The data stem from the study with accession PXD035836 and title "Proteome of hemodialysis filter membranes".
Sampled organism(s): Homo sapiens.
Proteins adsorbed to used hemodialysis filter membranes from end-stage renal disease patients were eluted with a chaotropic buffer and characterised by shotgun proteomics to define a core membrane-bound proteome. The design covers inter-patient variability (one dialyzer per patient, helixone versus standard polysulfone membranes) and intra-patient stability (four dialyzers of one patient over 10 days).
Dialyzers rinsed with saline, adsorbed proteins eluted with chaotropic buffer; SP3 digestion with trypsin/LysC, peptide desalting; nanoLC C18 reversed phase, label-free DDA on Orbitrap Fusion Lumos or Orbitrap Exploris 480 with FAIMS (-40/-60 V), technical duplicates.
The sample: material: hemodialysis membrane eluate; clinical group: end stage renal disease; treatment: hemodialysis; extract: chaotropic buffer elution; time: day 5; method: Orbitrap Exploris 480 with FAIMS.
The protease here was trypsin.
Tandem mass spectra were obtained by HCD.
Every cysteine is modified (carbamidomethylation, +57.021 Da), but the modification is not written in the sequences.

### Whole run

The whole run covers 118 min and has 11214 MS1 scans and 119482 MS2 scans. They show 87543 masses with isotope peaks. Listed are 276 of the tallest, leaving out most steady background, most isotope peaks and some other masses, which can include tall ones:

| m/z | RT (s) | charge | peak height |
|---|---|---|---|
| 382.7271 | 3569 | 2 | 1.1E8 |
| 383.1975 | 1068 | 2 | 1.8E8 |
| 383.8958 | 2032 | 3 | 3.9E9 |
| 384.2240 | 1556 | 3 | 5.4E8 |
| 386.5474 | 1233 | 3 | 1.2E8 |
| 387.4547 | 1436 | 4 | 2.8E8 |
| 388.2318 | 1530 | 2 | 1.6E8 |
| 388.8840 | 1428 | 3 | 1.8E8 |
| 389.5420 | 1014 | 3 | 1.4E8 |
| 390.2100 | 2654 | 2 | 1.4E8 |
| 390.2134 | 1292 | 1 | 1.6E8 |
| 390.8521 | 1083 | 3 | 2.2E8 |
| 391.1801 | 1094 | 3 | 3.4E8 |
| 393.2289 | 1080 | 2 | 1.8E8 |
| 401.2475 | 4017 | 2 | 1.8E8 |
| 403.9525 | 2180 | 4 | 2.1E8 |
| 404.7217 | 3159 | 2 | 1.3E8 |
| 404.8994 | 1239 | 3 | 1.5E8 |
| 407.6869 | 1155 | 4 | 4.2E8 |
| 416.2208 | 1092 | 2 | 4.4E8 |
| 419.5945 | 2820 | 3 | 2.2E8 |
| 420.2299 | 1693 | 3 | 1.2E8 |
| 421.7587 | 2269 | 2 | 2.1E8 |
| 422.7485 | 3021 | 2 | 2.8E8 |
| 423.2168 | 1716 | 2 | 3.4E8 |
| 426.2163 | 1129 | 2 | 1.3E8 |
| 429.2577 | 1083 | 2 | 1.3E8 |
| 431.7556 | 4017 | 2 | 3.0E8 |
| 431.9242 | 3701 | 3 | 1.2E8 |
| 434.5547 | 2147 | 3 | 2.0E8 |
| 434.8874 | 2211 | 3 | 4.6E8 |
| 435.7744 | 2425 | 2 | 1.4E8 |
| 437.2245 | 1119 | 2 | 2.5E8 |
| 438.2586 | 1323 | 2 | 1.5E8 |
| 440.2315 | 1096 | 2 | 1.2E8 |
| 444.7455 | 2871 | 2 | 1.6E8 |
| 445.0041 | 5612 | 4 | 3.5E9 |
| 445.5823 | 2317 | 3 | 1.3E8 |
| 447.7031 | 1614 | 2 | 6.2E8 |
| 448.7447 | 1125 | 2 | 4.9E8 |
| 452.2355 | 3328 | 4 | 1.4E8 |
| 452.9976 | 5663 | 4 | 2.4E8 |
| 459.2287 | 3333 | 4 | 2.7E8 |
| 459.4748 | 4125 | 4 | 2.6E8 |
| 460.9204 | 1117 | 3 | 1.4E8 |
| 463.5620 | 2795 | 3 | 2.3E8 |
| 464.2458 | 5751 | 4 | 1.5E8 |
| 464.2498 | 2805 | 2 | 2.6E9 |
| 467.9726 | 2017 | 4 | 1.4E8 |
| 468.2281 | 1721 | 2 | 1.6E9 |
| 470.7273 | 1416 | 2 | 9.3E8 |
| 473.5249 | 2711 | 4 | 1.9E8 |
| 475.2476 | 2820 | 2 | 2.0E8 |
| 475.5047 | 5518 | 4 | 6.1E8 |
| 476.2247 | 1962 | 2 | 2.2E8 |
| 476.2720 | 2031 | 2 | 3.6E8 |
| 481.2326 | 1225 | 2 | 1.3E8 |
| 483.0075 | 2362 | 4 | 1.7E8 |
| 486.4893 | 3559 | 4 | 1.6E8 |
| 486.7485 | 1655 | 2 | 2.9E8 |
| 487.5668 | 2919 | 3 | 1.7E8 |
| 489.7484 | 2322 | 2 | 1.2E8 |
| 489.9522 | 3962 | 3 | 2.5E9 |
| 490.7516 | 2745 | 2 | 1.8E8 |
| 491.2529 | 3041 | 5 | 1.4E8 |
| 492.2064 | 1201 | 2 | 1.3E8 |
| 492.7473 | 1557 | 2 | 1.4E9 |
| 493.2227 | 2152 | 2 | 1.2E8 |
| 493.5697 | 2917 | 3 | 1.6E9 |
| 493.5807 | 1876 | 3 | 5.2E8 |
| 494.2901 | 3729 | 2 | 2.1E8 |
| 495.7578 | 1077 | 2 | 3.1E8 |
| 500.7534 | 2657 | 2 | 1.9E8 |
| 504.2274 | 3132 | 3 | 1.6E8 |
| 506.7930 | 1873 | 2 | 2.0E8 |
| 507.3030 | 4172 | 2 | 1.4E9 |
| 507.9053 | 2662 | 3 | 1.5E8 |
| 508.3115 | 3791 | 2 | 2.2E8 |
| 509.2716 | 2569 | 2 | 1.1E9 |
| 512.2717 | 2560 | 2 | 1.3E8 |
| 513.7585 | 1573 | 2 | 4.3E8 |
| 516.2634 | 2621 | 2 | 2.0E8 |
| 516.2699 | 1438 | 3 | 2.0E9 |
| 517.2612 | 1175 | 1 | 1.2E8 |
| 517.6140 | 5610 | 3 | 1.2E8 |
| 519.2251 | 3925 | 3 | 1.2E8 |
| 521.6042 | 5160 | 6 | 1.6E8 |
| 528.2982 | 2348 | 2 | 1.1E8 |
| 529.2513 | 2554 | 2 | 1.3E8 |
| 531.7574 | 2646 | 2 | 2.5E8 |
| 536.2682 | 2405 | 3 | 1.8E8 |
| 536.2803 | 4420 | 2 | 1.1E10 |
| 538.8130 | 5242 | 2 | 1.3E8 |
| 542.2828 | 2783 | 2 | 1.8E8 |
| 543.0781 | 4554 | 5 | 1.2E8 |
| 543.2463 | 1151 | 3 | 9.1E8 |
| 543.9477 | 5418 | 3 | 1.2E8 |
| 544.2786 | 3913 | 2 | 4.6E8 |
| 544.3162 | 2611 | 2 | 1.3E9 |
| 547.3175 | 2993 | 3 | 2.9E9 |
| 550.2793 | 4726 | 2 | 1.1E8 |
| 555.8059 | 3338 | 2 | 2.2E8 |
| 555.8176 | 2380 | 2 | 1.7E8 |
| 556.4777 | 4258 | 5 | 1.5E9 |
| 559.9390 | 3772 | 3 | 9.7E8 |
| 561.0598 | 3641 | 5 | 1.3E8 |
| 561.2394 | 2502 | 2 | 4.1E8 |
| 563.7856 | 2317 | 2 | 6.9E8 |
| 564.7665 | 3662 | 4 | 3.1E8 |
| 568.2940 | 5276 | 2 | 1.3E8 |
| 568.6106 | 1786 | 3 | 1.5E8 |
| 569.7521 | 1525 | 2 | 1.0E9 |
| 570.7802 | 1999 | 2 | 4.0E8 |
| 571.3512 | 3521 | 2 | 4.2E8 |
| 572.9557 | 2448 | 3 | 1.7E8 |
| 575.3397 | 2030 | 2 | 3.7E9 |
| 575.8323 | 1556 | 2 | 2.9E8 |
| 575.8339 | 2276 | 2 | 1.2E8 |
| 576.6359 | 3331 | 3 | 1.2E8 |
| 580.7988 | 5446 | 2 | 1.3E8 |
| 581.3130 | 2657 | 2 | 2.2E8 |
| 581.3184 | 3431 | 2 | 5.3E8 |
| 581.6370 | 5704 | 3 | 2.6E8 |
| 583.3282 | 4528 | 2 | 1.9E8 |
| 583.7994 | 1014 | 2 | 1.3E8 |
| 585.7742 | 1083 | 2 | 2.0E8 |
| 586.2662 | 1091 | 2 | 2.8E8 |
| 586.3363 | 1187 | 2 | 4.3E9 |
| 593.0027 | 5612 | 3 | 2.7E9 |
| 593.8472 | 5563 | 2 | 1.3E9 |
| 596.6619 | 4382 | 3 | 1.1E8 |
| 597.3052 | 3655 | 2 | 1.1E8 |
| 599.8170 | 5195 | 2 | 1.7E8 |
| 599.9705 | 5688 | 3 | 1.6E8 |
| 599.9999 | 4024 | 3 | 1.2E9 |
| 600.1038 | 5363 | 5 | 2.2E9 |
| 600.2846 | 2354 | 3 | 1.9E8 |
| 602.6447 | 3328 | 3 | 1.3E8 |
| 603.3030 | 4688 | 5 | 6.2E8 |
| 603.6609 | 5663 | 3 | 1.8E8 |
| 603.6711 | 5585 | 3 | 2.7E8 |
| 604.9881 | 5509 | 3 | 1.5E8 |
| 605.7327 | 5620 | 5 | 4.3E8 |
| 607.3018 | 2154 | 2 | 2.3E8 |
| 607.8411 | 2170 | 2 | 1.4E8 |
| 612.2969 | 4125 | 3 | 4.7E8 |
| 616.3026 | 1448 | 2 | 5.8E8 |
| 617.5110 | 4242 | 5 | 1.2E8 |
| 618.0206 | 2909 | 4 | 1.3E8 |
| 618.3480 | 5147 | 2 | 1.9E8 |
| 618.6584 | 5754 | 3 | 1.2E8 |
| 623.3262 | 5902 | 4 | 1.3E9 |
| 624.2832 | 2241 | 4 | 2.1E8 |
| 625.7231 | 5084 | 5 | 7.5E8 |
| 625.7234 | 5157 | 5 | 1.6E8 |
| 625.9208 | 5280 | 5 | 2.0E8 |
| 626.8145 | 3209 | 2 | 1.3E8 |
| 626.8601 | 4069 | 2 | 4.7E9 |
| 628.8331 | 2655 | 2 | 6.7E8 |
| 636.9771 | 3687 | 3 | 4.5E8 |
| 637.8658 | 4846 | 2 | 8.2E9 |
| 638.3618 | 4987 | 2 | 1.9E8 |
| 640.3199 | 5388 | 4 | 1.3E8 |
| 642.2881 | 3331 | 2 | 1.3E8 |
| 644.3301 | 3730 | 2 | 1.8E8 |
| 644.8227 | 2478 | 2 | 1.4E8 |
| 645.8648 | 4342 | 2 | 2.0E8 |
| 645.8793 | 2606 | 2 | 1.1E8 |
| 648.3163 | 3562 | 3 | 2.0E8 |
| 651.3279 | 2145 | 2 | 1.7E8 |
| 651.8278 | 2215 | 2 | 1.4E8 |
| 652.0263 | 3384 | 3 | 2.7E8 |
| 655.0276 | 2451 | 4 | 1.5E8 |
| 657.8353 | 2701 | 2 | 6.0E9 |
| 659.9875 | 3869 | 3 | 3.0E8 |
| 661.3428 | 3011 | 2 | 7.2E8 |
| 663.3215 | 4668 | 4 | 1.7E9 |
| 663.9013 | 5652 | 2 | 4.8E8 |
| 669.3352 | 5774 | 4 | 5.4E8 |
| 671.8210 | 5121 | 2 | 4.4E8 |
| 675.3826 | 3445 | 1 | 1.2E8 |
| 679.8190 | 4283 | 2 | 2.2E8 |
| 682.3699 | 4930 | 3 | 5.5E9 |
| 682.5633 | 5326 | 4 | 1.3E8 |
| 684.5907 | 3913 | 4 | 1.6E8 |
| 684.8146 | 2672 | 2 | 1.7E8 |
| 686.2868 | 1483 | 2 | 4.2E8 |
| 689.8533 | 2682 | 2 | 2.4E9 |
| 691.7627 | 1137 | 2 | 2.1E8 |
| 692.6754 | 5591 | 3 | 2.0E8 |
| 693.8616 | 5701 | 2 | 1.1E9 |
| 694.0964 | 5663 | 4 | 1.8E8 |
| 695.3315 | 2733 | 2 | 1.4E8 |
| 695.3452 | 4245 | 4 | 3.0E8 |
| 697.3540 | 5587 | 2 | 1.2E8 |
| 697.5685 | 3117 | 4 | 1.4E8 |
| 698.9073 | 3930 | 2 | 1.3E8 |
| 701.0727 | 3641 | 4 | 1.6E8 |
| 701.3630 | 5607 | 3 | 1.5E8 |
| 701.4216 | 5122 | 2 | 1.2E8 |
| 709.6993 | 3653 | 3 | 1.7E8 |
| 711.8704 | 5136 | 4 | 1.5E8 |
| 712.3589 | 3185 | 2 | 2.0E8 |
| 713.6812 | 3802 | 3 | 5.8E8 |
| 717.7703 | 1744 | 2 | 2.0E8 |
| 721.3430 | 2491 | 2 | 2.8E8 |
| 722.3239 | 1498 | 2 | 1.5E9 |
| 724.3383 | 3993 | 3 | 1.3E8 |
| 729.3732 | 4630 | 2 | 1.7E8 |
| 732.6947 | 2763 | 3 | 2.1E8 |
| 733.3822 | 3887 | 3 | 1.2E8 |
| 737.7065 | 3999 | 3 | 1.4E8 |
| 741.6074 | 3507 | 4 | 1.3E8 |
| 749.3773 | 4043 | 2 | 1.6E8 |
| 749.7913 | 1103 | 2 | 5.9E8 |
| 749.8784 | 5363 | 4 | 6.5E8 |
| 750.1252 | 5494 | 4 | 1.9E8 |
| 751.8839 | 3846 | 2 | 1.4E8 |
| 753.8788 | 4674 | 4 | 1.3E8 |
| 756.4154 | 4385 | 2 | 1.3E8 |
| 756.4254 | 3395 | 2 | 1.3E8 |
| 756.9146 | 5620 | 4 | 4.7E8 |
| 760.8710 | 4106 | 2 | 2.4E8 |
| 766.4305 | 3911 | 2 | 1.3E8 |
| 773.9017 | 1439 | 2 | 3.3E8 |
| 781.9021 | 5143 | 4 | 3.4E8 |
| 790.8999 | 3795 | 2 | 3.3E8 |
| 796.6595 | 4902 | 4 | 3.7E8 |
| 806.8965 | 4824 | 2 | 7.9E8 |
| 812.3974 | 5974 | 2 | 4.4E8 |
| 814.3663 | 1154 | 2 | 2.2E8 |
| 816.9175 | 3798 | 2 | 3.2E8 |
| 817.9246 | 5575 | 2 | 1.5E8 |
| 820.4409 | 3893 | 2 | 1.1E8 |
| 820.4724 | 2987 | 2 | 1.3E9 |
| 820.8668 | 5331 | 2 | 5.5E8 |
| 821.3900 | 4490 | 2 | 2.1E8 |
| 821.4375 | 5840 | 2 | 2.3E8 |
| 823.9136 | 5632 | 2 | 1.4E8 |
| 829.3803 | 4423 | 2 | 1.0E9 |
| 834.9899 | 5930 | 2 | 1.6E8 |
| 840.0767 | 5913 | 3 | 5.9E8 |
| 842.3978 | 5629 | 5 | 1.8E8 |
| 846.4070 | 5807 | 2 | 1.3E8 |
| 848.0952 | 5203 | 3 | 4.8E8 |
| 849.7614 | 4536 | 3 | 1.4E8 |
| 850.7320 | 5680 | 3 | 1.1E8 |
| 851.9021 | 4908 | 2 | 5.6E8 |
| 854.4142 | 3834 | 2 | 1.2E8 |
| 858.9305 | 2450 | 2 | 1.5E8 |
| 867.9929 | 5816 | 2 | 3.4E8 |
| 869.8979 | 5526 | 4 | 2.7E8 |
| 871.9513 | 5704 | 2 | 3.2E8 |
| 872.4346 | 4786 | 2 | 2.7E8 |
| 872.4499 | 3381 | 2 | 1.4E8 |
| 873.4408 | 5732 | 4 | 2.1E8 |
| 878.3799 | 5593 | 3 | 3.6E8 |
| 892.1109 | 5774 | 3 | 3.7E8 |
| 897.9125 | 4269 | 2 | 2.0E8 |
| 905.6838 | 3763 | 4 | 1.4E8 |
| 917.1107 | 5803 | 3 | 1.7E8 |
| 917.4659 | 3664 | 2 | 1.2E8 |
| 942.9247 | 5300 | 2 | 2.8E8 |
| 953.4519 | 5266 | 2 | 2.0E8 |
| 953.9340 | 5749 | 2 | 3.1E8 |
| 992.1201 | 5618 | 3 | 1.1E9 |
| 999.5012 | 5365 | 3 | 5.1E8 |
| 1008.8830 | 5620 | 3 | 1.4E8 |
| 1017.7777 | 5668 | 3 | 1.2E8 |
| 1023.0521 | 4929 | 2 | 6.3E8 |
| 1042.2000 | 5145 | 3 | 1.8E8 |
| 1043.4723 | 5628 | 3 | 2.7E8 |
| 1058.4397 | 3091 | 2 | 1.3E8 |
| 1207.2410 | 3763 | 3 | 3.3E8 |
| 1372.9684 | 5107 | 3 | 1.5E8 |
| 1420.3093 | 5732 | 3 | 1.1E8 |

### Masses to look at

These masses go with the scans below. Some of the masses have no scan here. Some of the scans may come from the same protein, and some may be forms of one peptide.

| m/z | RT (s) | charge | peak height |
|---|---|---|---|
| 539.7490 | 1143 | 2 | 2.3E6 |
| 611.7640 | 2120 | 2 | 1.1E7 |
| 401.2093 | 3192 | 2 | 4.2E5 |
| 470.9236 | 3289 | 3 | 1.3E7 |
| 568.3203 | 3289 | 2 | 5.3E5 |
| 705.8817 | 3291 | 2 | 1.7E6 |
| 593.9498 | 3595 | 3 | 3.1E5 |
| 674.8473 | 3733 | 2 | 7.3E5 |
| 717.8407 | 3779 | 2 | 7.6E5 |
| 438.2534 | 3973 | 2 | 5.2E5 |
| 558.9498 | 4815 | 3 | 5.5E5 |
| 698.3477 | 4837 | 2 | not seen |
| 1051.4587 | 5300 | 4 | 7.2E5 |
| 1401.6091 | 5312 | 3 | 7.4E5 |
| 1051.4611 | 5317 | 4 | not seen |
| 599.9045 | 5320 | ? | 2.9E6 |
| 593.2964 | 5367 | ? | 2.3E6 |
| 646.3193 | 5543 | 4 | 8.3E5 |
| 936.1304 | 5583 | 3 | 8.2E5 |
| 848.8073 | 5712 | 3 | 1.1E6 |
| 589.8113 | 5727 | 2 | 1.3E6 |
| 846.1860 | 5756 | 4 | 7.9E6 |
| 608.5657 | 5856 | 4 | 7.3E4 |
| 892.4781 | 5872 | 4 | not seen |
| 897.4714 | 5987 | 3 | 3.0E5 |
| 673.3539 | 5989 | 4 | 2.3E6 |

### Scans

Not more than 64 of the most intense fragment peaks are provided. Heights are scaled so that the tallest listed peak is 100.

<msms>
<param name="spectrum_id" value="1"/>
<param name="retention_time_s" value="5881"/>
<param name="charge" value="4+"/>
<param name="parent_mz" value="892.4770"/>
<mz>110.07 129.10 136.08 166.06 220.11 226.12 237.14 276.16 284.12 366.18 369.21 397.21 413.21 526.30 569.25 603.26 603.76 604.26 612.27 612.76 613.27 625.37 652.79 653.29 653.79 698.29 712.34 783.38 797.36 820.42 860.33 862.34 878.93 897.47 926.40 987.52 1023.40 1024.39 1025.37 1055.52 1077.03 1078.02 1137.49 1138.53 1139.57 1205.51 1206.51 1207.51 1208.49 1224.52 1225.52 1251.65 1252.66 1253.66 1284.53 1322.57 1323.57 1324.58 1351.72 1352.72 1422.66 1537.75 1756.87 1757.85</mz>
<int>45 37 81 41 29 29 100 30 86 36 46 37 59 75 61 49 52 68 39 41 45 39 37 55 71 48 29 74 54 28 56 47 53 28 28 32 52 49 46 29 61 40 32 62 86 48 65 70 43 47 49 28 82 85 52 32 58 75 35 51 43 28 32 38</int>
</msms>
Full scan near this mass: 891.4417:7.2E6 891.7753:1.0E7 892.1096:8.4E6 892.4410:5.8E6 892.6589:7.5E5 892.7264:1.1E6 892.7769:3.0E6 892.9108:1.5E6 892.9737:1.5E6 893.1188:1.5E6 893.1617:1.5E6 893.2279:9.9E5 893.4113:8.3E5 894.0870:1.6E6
Fragment annotation:
  987.52 y8
  897.47 y22 3+
  237.14 b2
  366.18 b3
  820.42 b13 2+
  129.10 y1-H2O
  1251.65 b10-NH3
  110.07 H immonium
  136.08 Y immonium
Assignment: VHELIERYEVDQQIQVLMDKLVELAHQYK (confidence 60%)

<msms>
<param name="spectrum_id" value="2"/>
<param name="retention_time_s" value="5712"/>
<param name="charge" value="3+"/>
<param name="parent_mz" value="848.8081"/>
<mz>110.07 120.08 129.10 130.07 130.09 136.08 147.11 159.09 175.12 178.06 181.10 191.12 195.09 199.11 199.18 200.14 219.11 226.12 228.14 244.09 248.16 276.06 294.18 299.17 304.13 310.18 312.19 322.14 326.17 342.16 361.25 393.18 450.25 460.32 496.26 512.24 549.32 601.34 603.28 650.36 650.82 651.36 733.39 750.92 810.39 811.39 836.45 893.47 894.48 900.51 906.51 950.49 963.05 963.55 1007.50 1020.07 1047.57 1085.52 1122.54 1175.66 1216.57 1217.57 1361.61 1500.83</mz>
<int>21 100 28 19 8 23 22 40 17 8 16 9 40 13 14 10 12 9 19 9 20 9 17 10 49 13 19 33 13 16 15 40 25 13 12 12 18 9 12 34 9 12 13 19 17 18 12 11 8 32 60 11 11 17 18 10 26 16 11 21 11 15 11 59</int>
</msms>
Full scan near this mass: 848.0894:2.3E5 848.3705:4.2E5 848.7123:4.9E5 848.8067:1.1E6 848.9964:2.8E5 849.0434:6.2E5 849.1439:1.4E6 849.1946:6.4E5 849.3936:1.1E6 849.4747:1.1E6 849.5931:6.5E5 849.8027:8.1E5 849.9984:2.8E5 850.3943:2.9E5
Fragment annotation:
  147.11 y1
  248.16 y2
  361.25 y3
  460.32 y4
  900.51 y8
  1047.57 y9
  1175.66 y10
  1500.83 y13
  750.92 y13 2+
  906.51 y16 2+
  963.05 y17 2+
  1020.07 y18 2+
  322.14 b3
  393.18 b4
  733.39 b7
  129.10 y1-H2O
  130.09 y1-NH3
  304.13 b3-H2O
  603.28 b6-NH3
  181.10 int. PT-H2O
  191.12 int. FA-CO
  199.11 int. PT
  200.14 int. LN-CO
  219.11 int. FA
  228.14 int. LN
  294.18 int. LPT-H2O
  299.17 int. ALN
  312.19 int. LPT
  326.17 int. PEV
  601.34 int. PEVKF
  120.08 F immonium
  963.55 y17 2+ 13C
Assignment: SSFALNLPTLPEVKFPEVDVLTK (confidence 99%)

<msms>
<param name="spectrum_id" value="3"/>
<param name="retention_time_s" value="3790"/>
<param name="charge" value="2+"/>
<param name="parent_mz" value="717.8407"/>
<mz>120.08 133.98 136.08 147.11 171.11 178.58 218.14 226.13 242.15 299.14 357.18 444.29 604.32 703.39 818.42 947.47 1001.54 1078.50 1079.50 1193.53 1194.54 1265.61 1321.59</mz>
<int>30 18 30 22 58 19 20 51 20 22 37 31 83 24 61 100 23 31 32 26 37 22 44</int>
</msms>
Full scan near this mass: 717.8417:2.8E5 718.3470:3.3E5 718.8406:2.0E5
Fragment annotation:
  444.29 y4
  604.32 y5
  703.39 y6
  818.42 y7
  947.47 y8
  1078.50 y9
  1193.53 y10
  1321.59 y12
  171.11 b2
  242.15 b3
  357.18 b4
  1079.50 y9 13C
  1194.54 y10 13C
Assignment: LGADMEDVCGRLV (confidence 99%)

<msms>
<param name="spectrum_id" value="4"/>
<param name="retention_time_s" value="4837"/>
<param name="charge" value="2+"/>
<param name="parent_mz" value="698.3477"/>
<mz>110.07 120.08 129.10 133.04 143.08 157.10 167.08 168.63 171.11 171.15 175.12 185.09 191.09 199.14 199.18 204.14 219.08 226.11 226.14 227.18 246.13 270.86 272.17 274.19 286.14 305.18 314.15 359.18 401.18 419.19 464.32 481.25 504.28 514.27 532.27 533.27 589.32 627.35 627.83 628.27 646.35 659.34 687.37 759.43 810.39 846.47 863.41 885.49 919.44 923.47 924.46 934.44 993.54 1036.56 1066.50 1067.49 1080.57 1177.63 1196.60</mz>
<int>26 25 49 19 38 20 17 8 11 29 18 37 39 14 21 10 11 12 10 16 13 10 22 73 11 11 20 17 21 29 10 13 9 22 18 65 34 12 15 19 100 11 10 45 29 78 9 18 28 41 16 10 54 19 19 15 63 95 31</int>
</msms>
Fragment annotation:
  175.12 y1
  274.19 y2
  533.27 y5
  646.35 y6
  759.43 y7
  846.47 y8
  993.54 y9
  1080.57 y10
  1177.63 y11
  589.32 y11 2+
  219.08 b2
  532.27 y10-NH3 2+
  191.09 a2
  157.10 int. PS-CO
  167.08 int. PS-H2O
  171.11 int. LG
  185.09 int. PS
  199.18 int. IL-CO
  227.18 int. IL
  419.19 int. PSFS
  120.08 F immonium
Assignment: SMPSFSILGSDVR (confidence 99%)

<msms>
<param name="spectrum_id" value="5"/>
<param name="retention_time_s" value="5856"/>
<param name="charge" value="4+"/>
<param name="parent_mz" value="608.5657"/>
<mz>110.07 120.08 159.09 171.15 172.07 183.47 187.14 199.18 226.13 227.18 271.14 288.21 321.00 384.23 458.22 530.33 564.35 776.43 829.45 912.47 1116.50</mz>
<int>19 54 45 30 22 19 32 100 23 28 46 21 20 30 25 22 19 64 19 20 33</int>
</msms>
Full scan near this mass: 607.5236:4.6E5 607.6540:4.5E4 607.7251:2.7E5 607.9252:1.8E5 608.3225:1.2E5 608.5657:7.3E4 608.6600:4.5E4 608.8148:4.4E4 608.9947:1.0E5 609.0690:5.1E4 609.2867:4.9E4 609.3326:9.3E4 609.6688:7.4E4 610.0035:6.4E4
Fragment annotation:
  288.21 y2
  226.13 y3 2+
  564.35 y4
  776.43 y6
  458.22 b4
  187.14 a2
  159.09 W immonium
Assignment: TIDQMLNSELQWPVPDIYLR (confidence 90%)

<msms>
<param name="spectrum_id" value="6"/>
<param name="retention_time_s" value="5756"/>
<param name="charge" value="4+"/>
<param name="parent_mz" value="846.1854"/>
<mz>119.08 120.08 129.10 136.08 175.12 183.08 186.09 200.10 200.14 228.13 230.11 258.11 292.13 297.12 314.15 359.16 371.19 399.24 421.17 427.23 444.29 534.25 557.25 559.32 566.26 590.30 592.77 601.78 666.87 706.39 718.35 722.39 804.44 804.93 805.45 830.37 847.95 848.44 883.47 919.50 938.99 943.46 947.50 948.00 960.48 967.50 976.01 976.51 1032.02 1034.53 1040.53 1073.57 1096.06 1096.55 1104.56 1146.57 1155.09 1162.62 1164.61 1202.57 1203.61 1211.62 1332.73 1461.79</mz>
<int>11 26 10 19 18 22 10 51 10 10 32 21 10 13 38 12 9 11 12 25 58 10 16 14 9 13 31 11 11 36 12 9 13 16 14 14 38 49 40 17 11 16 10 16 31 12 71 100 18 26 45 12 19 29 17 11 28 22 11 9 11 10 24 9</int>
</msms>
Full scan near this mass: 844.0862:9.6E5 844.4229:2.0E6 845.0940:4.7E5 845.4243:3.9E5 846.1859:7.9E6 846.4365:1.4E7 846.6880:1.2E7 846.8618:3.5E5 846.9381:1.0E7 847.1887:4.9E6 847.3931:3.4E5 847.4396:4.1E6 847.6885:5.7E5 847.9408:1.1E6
Fragment annotation:
  175.12 y1
  444.29 y4
  559.32 y5
  706.39 y6
  805.45 y7
  919.50 y8
  1034.53 y9
  1162.62 y10
  1332.73 y12
  666.87 y12 2+
  804.44 y14 2+
  847.95 y15 2+
  883.47 y16 2+
  947.50 y17 2+
  976.01 y18 2+
  1040.53 y19 2+
  1104.56 y20 2+
  1155.09 y21 2+
  1211.62 y22 2+
  200.10 b2
  314.15 b3
  427.23 b4
  590.30 b5
  718.35 b6
  960.48 b8
  1073.57 b9
  722.39 y13-NH3 2+
  938.99 y17-NH3 2+
  967.50 y18-NH3 2+
  1032.02 y19-NH3 2+
  1146.57 y21-NH3 2+
  183.08 b2-NH3
  297.12 b3-NH3
  830.37 b7-NH3
  943.46 b8-NH3
  399.24 a4
  186.09 int. GQ
  200.14 int. NL-CO
  228.13 int. NL
  230.11 int. TQ
  258.11 int. QE
  292.13 int. YQ
  359.16 int. TQE
  371.19 int. QEL
  421.17 int. YQE
  534.25 int. LYQE
  120.08 F immonium
  136.08 Y immonium
  948.00 y17 2+ 13C
  976.51 y18 2+ 13C
Assignment: AQNLYQELLTQEGQASFQGLKDNVFDGLVR (confidence 99%)

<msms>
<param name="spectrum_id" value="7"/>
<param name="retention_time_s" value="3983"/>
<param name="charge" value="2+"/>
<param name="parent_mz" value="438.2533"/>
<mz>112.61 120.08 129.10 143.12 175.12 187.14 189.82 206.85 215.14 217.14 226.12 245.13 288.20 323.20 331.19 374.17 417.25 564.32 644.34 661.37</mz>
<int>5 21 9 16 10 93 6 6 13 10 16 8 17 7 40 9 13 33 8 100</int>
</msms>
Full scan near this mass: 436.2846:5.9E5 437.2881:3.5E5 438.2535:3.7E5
Fragment annotation:
  175.12 y1
  288.20 y2
  417.25 y3
  564.32 y4
  661.37 y5
  331.19 y5 2+
  215.14 b2
  644.34 y5-NH3
  187.14 a2
  374.17 int. PFE
  120.08 F immonium
Assignment: TLPFELR (confidence 99%)

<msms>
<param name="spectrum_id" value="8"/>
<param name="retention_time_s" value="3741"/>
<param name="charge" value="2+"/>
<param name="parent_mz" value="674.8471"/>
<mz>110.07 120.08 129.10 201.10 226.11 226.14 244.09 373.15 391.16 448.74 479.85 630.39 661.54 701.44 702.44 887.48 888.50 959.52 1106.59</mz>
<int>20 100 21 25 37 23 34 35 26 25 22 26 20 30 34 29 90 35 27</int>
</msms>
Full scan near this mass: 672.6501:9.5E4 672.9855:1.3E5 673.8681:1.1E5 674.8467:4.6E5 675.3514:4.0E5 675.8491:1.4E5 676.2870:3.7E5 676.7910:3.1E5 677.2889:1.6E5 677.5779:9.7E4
Fragment annotation:
  630.39 y5
  701.44 y6
  887.48 y8
  244.09 b2
  391.16 b3
  373.15 b3-H2O
  120.08 F immonium
Assignment: ENFAGEATLQRI (confidence 90%)

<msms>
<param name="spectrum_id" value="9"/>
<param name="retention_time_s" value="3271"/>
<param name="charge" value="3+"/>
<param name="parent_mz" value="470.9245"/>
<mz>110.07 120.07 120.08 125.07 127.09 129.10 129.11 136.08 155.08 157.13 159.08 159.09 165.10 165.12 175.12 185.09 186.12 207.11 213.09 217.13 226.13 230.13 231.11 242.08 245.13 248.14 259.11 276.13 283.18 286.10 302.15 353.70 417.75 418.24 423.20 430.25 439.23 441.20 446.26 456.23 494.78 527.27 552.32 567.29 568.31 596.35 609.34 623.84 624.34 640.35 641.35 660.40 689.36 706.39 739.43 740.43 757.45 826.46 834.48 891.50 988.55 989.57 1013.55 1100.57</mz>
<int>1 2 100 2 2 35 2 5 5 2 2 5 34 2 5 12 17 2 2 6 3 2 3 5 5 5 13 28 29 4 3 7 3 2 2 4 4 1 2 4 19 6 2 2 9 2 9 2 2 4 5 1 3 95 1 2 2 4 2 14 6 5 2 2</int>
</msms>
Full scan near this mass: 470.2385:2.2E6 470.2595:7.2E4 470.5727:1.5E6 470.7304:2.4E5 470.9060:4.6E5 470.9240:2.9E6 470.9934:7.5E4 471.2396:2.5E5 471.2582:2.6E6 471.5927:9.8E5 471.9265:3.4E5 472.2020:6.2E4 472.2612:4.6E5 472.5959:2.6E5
Fragment annotation:
  175.12 y1
  439.23 y3
  552.32 y4
  609.34 y5
  706.39 y6
  353.70 y6 2+
  834.48 y7
  417.75 y7 2+
  891.50 y8
  446.26 y8 2+
  988.55 y9
  494.78 y9 2+
  568.31 y10 2+
  276.13 b2
  423.20 b3
  689.36 y6-NH3
  623.84 y11-NH3 2+
  259.11 b2-NH3
  248.14 a2
  127.09 int. PG-CO
  155.08 int. PG
  186.12 int. GK
  217.13 int. FP-CO
  245.13 int. FP
  283.18 int. PGK
  302.15 int. FPG
  430.25 int. FPGK
  120.08 F immonium
  129.11 R immonium
  136.08 Y immonium
Assignment: FQFPGKPGIYTR (confidence 99%)
Likely also present: DPPSWSVLAGHSR [z=3] - b2 213.09, y4 456.23, y5 527.27, y6 640.35, y7 739.43

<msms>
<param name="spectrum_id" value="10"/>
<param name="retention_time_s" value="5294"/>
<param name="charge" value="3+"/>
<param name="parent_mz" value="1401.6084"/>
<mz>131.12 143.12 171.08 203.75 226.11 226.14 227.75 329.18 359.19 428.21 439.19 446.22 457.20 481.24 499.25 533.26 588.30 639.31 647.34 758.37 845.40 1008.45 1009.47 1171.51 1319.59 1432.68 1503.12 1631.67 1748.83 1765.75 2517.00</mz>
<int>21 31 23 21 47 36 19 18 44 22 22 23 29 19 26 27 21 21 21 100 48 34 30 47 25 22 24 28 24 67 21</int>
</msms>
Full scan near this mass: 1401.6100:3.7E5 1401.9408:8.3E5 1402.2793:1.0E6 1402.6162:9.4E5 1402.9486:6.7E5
Fragment annotation:
  533.26 y5
  758.37 y7
  845.40 y8
  1008.45 y9
  1171.51 y10
  359.19 b4
  446.22 b5
  588.30 b7
  428.21 b5-H2O
  499.25 b6-H2O
  143.12 a2
Assignment: GISTSAASPAVGTVGMDMDEDDDFSKWNFYYSPQSSPDK (confidence 60%)

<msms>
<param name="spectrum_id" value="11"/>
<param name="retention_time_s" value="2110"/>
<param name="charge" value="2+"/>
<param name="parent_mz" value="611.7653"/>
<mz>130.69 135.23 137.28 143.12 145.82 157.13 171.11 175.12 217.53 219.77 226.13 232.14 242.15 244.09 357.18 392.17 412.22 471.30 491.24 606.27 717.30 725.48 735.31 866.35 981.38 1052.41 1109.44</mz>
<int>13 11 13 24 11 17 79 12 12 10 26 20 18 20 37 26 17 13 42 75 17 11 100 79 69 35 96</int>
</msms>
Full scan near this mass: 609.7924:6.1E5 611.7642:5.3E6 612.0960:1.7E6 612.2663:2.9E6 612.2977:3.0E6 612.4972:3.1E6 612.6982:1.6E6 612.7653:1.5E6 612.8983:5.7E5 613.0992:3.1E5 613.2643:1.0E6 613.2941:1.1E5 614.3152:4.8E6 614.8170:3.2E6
Compared with scan 3, this peptide measures about 212.15 Da lighter. Shared peaks include scan 3's b2, b3 and b4. Moved by the same mass: scan 3's y4 to 232.14 (y2 here), y5 to 392.17 (y3 here), y6 to 491.24 (y4 here), y7 to 606.27 (y5 here), y8 to 735.31 (y6 here).
Fragment annotation:
  175.12 y1
  232.14 y2
  392.17 y3
  491.24 y4
  606.27 y5
  735.31 y6
  866.35 y7
  981.38 y8
  1052.41 y9
  1109.44 y10
  171.11 b2
  242.15 b3
  357.18 b4
  717.30 y6-H2O
  143.12 a2
  244.09 int. GAD
Assignment: LGADMEDVCGR (confidence 99%)

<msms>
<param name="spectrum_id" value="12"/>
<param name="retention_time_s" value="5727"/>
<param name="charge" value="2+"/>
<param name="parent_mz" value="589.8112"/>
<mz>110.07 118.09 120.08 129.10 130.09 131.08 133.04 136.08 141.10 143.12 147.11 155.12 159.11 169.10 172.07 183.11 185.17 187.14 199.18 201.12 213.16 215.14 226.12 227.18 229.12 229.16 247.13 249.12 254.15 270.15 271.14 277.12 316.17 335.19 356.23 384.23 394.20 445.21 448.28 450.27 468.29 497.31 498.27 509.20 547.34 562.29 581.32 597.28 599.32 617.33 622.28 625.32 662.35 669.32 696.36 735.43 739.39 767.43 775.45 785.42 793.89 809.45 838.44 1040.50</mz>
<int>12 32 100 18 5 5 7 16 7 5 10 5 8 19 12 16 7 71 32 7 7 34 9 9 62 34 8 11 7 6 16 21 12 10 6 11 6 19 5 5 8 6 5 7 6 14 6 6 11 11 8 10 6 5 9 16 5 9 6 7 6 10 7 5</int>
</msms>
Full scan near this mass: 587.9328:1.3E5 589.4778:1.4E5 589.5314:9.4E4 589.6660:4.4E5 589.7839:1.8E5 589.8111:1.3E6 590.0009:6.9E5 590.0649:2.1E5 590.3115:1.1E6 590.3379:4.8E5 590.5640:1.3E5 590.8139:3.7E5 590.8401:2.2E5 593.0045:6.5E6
Fragment annotation:
  118.09 y1
  247.13 y2
  394.20 y3
  562.29 y5
  215.14 b2
  617.33 b6
  785.42 b8
  229.12 y2-H2O
  468.29 b5-H2O
  599.32 b6-H2O
  187.14 a2
  141.10 int. PA-CO
  169.10 int. PA
  199.18 int. IL-CO
  227.18 int. IL
  249.12 int. FE-CO
  277.12 int. FE
  316.17 int. PAF
  445.21 int. PAFE
  120.08 F immonium
Assignment: TILGTMPAFEV (confidence 99%)

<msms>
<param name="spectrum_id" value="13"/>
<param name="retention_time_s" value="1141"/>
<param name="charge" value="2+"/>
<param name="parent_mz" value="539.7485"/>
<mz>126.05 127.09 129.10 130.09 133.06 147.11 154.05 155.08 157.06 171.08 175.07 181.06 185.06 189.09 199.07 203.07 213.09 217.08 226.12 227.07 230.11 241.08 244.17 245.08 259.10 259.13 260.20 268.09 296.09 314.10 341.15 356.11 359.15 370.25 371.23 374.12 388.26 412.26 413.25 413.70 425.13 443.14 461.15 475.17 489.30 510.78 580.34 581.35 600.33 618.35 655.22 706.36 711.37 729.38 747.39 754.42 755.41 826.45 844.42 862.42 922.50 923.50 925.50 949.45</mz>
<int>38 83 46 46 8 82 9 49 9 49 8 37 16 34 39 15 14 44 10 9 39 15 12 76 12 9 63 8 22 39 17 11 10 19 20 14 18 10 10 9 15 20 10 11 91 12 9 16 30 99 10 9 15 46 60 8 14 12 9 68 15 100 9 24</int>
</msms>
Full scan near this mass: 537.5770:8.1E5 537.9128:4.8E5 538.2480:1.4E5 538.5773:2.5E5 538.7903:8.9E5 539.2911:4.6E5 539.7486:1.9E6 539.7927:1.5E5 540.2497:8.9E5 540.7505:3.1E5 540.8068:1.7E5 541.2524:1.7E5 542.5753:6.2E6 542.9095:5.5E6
Fragment annotation:
  147.11 y1
  260.20 y2
  388.26 y3
  489.30 y4
  618.35 y5
  747.39 y6
  862.42 y7
  949.45 y8
  217.08 b2
  461.15 b4
  129.10 y1-H2O
  130.09 y1-NH3
  370.25 y3-H2O
  371.23 y3-NH3
  600.33 y5-H2O
  729.38 y6-H2O
  199.07 b2-H2O
  314.10 b3-H2O
  443.14 b4-H2O
  189.09 a2
  175.07 int. SD-CO
  185.06 int. SD-H2O
  203.07 int. SD
  227.07 int. DE-H2O
  230.11 int. TQ
  241.08 int. EE-H2O
  245.08 int. DE
  259.10 int. EE
  341.15 int. ETQ-H2O
  356.11 int. DEE-H2O
  359.15 int. ETQ
  374.12 int. DEE
  475.17 int. DEET
Assignment: ESDEETQIK (confidence 99%)

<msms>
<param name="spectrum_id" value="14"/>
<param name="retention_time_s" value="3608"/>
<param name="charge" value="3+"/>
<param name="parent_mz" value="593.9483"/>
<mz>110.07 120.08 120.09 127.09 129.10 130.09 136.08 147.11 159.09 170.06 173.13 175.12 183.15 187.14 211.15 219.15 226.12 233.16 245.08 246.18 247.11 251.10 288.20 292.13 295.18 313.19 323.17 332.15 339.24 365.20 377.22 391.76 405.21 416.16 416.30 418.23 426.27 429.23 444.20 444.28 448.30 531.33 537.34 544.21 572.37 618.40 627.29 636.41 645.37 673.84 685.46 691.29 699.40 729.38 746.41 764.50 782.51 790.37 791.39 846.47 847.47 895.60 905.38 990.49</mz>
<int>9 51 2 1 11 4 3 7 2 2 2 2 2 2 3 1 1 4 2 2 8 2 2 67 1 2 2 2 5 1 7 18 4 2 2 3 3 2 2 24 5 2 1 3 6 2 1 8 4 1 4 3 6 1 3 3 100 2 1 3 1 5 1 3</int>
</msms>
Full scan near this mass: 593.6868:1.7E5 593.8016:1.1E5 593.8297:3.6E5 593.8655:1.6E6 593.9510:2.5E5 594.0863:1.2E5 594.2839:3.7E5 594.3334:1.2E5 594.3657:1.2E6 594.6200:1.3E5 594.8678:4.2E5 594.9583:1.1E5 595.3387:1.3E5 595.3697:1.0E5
Fragment annotation:
  175.12 y1
  288.20 y2
  416.30 y3
  531.33 y4
  645.37 y5
  746.41 y6
  990.49 y8
  416.16 b3
  544.21 b4
  691.29 b5
  790.37 b6
  905.38 b7
  729.38 y6-NH3
  365.20 y6-NH3 2+
  429.23 y7-H2O 2+
  673.84 y11-H2O 2+
  251.10 a2
  110.07 H immonium
  120.08 F immonium
  136.08 Y immonium
Assignment: DYHQFVDETNDKIR (confidence 99%)

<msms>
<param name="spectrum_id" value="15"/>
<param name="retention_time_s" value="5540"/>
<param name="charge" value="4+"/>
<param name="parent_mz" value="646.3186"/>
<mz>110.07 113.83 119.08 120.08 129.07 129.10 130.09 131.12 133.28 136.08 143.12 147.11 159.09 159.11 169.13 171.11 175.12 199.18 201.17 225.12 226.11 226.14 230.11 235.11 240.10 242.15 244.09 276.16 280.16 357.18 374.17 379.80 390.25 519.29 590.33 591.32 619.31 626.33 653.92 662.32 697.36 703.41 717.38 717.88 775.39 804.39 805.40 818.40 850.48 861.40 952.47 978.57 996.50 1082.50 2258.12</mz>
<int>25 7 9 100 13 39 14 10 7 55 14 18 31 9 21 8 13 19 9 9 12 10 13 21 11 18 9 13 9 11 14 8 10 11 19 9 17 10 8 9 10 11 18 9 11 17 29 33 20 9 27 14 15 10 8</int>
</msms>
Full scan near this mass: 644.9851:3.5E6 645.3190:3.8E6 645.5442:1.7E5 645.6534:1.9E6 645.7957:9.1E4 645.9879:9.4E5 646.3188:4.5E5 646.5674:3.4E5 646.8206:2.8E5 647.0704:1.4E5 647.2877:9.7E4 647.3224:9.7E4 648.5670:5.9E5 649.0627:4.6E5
Fragment annotation:
  175.12 y1
  390.25 y3
  519.29 y4
  590.33 y5
  703.41 y6
  850.48 y7
  978.57 y8
  717.38 y11 2+
  818.40 y13 2+
  996.50 y16 2+
  242.15 b2
  357.18 b3
  225.12 b2-NH3
  120.08 F immonium
  136.08 Y immonium
Assignment: LQDFSDQLSDYYEKFIAESKR (confidence 99%)

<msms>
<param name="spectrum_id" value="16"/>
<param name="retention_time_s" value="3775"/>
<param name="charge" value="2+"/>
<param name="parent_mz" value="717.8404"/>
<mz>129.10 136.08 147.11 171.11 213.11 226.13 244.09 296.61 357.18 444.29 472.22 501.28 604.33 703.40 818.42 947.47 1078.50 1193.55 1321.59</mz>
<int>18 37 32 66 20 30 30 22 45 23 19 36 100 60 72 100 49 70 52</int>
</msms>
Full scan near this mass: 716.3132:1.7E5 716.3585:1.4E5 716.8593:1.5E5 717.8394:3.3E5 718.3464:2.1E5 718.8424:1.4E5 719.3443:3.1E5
The same precursor as scan 3 and at about the same time. The peaks in common include scan 3's y4, y5, y6, y7, y8, y9, y10 and y12.
Fragment annotation:
  444.29 y4
  604.33 y5
  703.40 y6
  818.42 y7
  947.47 y8
  1078.50 y9
  1193.55 y10
  1321.59 y12
  171.11 b2
  357.18 b4
  244.09 int. GAD
Assignment: LGADMEDVCGRLV (confidence 99%)

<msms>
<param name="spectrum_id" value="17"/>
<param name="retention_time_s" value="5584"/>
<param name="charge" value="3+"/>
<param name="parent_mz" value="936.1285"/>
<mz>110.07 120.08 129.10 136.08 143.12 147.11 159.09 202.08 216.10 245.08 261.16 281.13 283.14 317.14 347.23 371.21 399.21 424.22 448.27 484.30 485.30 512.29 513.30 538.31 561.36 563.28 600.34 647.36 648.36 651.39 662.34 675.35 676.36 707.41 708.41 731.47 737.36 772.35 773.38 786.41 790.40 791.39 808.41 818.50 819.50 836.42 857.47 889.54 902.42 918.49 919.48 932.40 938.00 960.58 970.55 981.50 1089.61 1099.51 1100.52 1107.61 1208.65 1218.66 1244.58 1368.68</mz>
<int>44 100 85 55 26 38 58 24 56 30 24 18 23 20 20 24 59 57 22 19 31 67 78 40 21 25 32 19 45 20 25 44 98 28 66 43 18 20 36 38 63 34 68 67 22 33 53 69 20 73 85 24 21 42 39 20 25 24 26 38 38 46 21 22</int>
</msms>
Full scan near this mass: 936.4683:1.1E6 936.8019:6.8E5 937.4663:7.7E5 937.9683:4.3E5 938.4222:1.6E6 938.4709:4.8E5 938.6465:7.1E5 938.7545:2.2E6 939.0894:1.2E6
Fragment annotation:
  147.11 y1
  347.23 y3
  448.27 y4
  561.36 y5
  731.47 y7
  818.50 y8
  889.54 y9
  960.58 y10
  1089.61 y11
  1218.66 y12
  938.00 y17 2+
  932.40 b8
  129.10 y1-H2O
  159.09 W immonium
Assignment: ESDEETQIKVNWEEEAASGLLTSLK (confidence 90%)

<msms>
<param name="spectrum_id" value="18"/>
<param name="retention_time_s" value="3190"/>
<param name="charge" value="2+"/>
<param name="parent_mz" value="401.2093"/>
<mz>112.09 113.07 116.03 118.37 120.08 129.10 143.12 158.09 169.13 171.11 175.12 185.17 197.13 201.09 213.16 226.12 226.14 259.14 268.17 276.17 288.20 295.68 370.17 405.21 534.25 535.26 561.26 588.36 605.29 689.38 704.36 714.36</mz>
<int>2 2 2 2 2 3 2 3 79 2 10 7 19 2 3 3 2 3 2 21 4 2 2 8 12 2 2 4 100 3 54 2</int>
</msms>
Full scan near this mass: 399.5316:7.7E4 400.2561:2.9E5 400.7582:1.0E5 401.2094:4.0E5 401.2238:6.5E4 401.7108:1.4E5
Fragment annotation:
  175.12 y1
  276.17 y2
  405.21 y3
  534.25 y4
  605.29 y5
  704.36 y6
  197.13 b2
  268.17 b3
  158.09 y1-NH3
  259.14 y2-NH3
  169.13 a2
  143.12 int. VA-CO
  171.11 int. VA
  201.09 int. AE
  112.09 R-NH3 immonium
Assignment: PVAEETR (confidence 99%)

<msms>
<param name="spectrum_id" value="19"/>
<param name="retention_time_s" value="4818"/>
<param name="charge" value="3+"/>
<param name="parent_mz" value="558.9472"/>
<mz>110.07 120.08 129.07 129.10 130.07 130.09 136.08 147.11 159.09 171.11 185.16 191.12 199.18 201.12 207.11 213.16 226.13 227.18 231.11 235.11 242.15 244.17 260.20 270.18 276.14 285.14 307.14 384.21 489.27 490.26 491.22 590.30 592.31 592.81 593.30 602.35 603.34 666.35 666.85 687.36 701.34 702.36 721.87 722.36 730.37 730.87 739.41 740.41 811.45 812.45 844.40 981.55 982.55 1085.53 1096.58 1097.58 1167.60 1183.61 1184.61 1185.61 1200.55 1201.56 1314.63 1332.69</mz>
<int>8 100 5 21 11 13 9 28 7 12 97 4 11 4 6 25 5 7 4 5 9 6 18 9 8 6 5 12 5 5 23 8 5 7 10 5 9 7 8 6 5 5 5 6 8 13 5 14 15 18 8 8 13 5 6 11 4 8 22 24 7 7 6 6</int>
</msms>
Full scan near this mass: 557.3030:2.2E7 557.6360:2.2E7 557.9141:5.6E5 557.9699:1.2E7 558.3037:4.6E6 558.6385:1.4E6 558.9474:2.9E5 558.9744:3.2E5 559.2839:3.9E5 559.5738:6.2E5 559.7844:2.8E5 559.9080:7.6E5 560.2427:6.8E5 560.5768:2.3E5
Fragment annotation:
  147.11 y1
  307.14 y2
  590.30 y5
  285.14 b2
  384.21 b3
  844.40 b7
  1184.61 b10
  592.81 b10 2+
  129.10 y1-H2O
  130.09 y1-NH3
  701.34 y6-NH3
  1167.60 b10-NH3
  110.07 H immonium
  120.08 F immonium
  1185.61 b10 13C
Assignment: FHVPFTDLQVPSCK (confidence 99%)

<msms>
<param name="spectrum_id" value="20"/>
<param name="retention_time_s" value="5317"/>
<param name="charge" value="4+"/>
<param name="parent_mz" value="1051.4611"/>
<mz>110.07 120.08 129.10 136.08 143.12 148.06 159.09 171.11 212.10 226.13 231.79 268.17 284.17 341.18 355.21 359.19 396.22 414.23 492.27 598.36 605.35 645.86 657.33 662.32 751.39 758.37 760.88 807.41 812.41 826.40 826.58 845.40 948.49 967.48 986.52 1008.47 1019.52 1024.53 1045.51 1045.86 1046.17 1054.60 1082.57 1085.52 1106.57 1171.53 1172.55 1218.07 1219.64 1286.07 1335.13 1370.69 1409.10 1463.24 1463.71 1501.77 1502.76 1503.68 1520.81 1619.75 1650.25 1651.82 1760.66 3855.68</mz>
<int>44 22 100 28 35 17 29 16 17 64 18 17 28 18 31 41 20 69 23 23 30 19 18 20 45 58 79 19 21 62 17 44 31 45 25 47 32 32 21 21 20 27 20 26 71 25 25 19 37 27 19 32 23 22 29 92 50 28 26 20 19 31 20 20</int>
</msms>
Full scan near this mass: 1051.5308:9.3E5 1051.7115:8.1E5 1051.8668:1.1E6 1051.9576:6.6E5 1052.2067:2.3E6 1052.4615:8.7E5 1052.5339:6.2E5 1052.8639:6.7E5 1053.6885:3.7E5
Fragment annotation:
  758.37 y7
  845.40 y8
  1008.47 y9
  1171.53 y10
  171.11 b2
  359.19 b4
  129.10 y1-H2O
  341.18 b4-H2O
  657.33 b8-H2O
  1082.57 b13-H2O
  143.12 a2
  120.08 F immonium
  136.08 Y immonium
  159.09 W immonium
Assignment: GISTSAASPAVGTVGMDMDEDDDFSKWNFYYSPQSSPDK (confidence 60%)

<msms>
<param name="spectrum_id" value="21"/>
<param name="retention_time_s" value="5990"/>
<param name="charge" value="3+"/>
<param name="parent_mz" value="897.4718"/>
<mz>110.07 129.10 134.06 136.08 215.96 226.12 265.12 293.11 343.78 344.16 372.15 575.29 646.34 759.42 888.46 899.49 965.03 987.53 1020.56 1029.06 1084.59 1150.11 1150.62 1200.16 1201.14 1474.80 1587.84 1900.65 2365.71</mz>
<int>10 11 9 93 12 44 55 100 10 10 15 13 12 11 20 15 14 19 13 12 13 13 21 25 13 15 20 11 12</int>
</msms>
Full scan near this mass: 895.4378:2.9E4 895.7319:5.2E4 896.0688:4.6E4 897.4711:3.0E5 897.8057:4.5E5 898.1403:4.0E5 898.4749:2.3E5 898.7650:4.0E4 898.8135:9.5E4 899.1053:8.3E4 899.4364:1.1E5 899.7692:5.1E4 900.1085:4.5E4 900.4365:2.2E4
Fragment annotation:
  575.29 y4
  646.34 y5
  759.42 y6
  888.46 y7
  987.53 y8
  1474.80 y12
  1587.84 y13
  1150.11 y19 2+
  293.11 b2
  129.10 y1-H2O
  899.49 y15-NH3 2+
  265.12 a2
  372.15 int. DQQ
  110.07 H immonium
  136.08 Y immonium
  1150.62 y19 2+ 13C
Assignment: YEVDQQIQVLMDKLVELAHQYK (confidence 90%)

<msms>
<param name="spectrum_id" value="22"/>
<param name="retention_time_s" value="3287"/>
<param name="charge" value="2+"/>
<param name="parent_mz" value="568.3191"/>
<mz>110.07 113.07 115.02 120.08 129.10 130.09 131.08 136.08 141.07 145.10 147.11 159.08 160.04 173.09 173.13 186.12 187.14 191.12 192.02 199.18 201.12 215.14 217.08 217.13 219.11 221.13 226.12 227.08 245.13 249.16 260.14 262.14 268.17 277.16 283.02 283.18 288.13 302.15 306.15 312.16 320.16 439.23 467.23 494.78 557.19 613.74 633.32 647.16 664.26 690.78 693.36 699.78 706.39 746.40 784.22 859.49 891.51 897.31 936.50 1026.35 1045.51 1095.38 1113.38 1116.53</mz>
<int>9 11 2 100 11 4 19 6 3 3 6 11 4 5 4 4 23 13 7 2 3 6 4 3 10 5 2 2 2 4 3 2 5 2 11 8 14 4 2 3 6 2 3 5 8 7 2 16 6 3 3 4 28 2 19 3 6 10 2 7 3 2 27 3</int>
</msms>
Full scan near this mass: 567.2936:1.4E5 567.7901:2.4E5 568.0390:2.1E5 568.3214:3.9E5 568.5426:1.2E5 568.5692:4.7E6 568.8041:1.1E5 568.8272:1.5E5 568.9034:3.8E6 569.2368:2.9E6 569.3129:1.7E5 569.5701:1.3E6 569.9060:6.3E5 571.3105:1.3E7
Against scan 9, this peptide measures about 275.13 Da lighter. The two peak together, so the shorter may have broken off the longer in the ion source. Shared peaks include scan 9's y3, y6, y8 and y9 2+.
Fragment annotation:
  439.23 y3
  706.39 y6
  891.51 y8
  494.78 y9 2+
  245.13 b2
  217.13 a2
  268.17 int. PGI
  283.18 int. PGK
  120.08 F immonium
  136.08 Y immonium
Assignment: FPGKPGIYTR (confidence 70%)

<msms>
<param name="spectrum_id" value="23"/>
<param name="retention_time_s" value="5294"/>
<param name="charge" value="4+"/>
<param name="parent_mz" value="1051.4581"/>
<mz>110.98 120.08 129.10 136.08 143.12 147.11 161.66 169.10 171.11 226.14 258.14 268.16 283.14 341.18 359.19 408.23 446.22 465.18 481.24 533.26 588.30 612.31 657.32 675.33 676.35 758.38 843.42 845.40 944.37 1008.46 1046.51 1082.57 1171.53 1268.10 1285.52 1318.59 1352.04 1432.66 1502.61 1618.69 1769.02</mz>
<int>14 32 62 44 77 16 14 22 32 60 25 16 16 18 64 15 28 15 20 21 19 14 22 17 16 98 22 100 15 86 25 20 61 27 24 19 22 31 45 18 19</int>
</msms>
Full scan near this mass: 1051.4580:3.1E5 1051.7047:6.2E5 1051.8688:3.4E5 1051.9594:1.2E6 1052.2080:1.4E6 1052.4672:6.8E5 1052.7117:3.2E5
Fragment annotation:
  147.11 y1
  533.26 y5
  758.38 y7
  845.40 y8
  1008.46 y9
  1171.53 y10
  1318.59 y11
  1432.66 y12
  1618.69 y13
  1285.52 y21 2+
  1502.61 y25 2+
  171.11 b2
  258.14 b3
  359.19 b4
  446.22 b5
  588.30 b7
  675.33 b8
  843.42 b10
  129.10 y1-H2O
  341.18 b4-H2O
  657.32 b8-H2O
  143.12 a2
  169.10 int. PA
  268.16 int. PAV
  120.08 F immonium
  136.08 Y immonium
Assignment: GISTSAASPAVGTVGMDMDEDDDFSKWNFYYSPQSSPDK (confidence 90%)

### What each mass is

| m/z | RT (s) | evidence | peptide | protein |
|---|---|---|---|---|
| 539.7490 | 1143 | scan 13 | ESDEETQIK | APOB |
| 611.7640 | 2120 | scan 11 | LGADMEDVCGR | APOE |
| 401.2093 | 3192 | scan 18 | PVAEETR | APOE |
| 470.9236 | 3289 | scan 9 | FQFPGKPGIYTR | APOB |
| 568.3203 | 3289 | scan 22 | FPGKPGIYTR (uncertain) | APOB, if the peptide is right |
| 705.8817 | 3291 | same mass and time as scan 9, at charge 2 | FQFPGKPGIYTR | APOB |
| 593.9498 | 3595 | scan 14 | DYHQFVDETNDKIR | APOB |
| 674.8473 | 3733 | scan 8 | ENFAGEATLQRI | APOB |
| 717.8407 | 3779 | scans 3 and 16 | LGADMEDVCGRLV | APOE |
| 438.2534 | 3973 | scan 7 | TLPFELR | APOB |
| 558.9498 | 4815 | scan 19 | FHVPFTDLQVPSCK | APOB |
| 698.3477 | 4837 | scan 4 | SMPSFSILGSDVR | APOB |
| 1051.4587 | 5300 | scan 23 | GISTSAASPAVGTVGMDMDEDDDFSKWNFYYSPQSSPDK | APOB |
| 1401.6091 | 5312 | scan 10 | GISTSAASPAVGTVGMDMDEDDDFSKWNFYYSPQSSPDK (uncertain) | APOB, if the peptide is right |
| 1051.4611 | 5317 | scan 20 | GISTSAASPAVGTVGMDMDEDDDFSKWNFYYSPQSSPDK (uncertain) | APOB, if the peptide is right |
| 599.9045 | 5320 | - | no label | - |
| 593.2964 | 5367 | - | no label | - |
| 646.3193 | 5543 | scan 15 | LQDFSDQLSDYYEKFIAESKR | APOB |
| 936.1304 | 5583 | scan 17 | ESDEETQIKVNWEEEAASGLLTSLK | APOB |
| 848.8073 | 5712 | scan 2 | SSFALNLPTLPEVKFPEVDVLTK | APOB |
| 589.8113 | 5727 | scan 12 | TILGTMPAFEV | APOB |
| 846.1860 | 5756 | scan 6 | AQNLYQELLTQEGQASFQGLKDNVFDGLVR | APOB |
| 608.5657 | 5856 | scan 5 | TIDQMLNSELQWPVPDIYLR | APOB |
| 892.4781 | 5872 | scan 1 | VHELIERYEVDQQIQVLMDKLVELAHQYK (uncertain) | APOB, if the peptide is right |
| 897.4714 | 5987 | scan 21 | YEVDQQIQVLMDKLVELAHQYK | APOB |
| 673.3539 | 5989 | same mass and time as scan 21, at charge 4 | YEVDQQIQVLMDKLVELAHQYK | APOB |

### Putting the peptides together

- Scans 2, 4, 5, 6, 7, 8, 9, 12, 13, 14, 15, 17, 19, 21 and 23: 15 peptides of Apolipoprotein B-100 (APOB, P04114). These scans cover residues 2348-2369, 2431-2444, 2592-2602, 2675-2694, 3279-3291, 3548-3559, 3749-3762, 3777-3799, 3996-4034, 4047-4071, 4148-4177, 4202-4213, 4252-4258 and 4499-4519 of its 4563 residues. Scans 1, 10, 20 and 22 may belong here too.
- Scans 3, 11, 16 and 18: 3 peptides of Apolipoprotein E (APOE, P02649). These scans cover residues 102-108 and 122-134 of its 317 residues.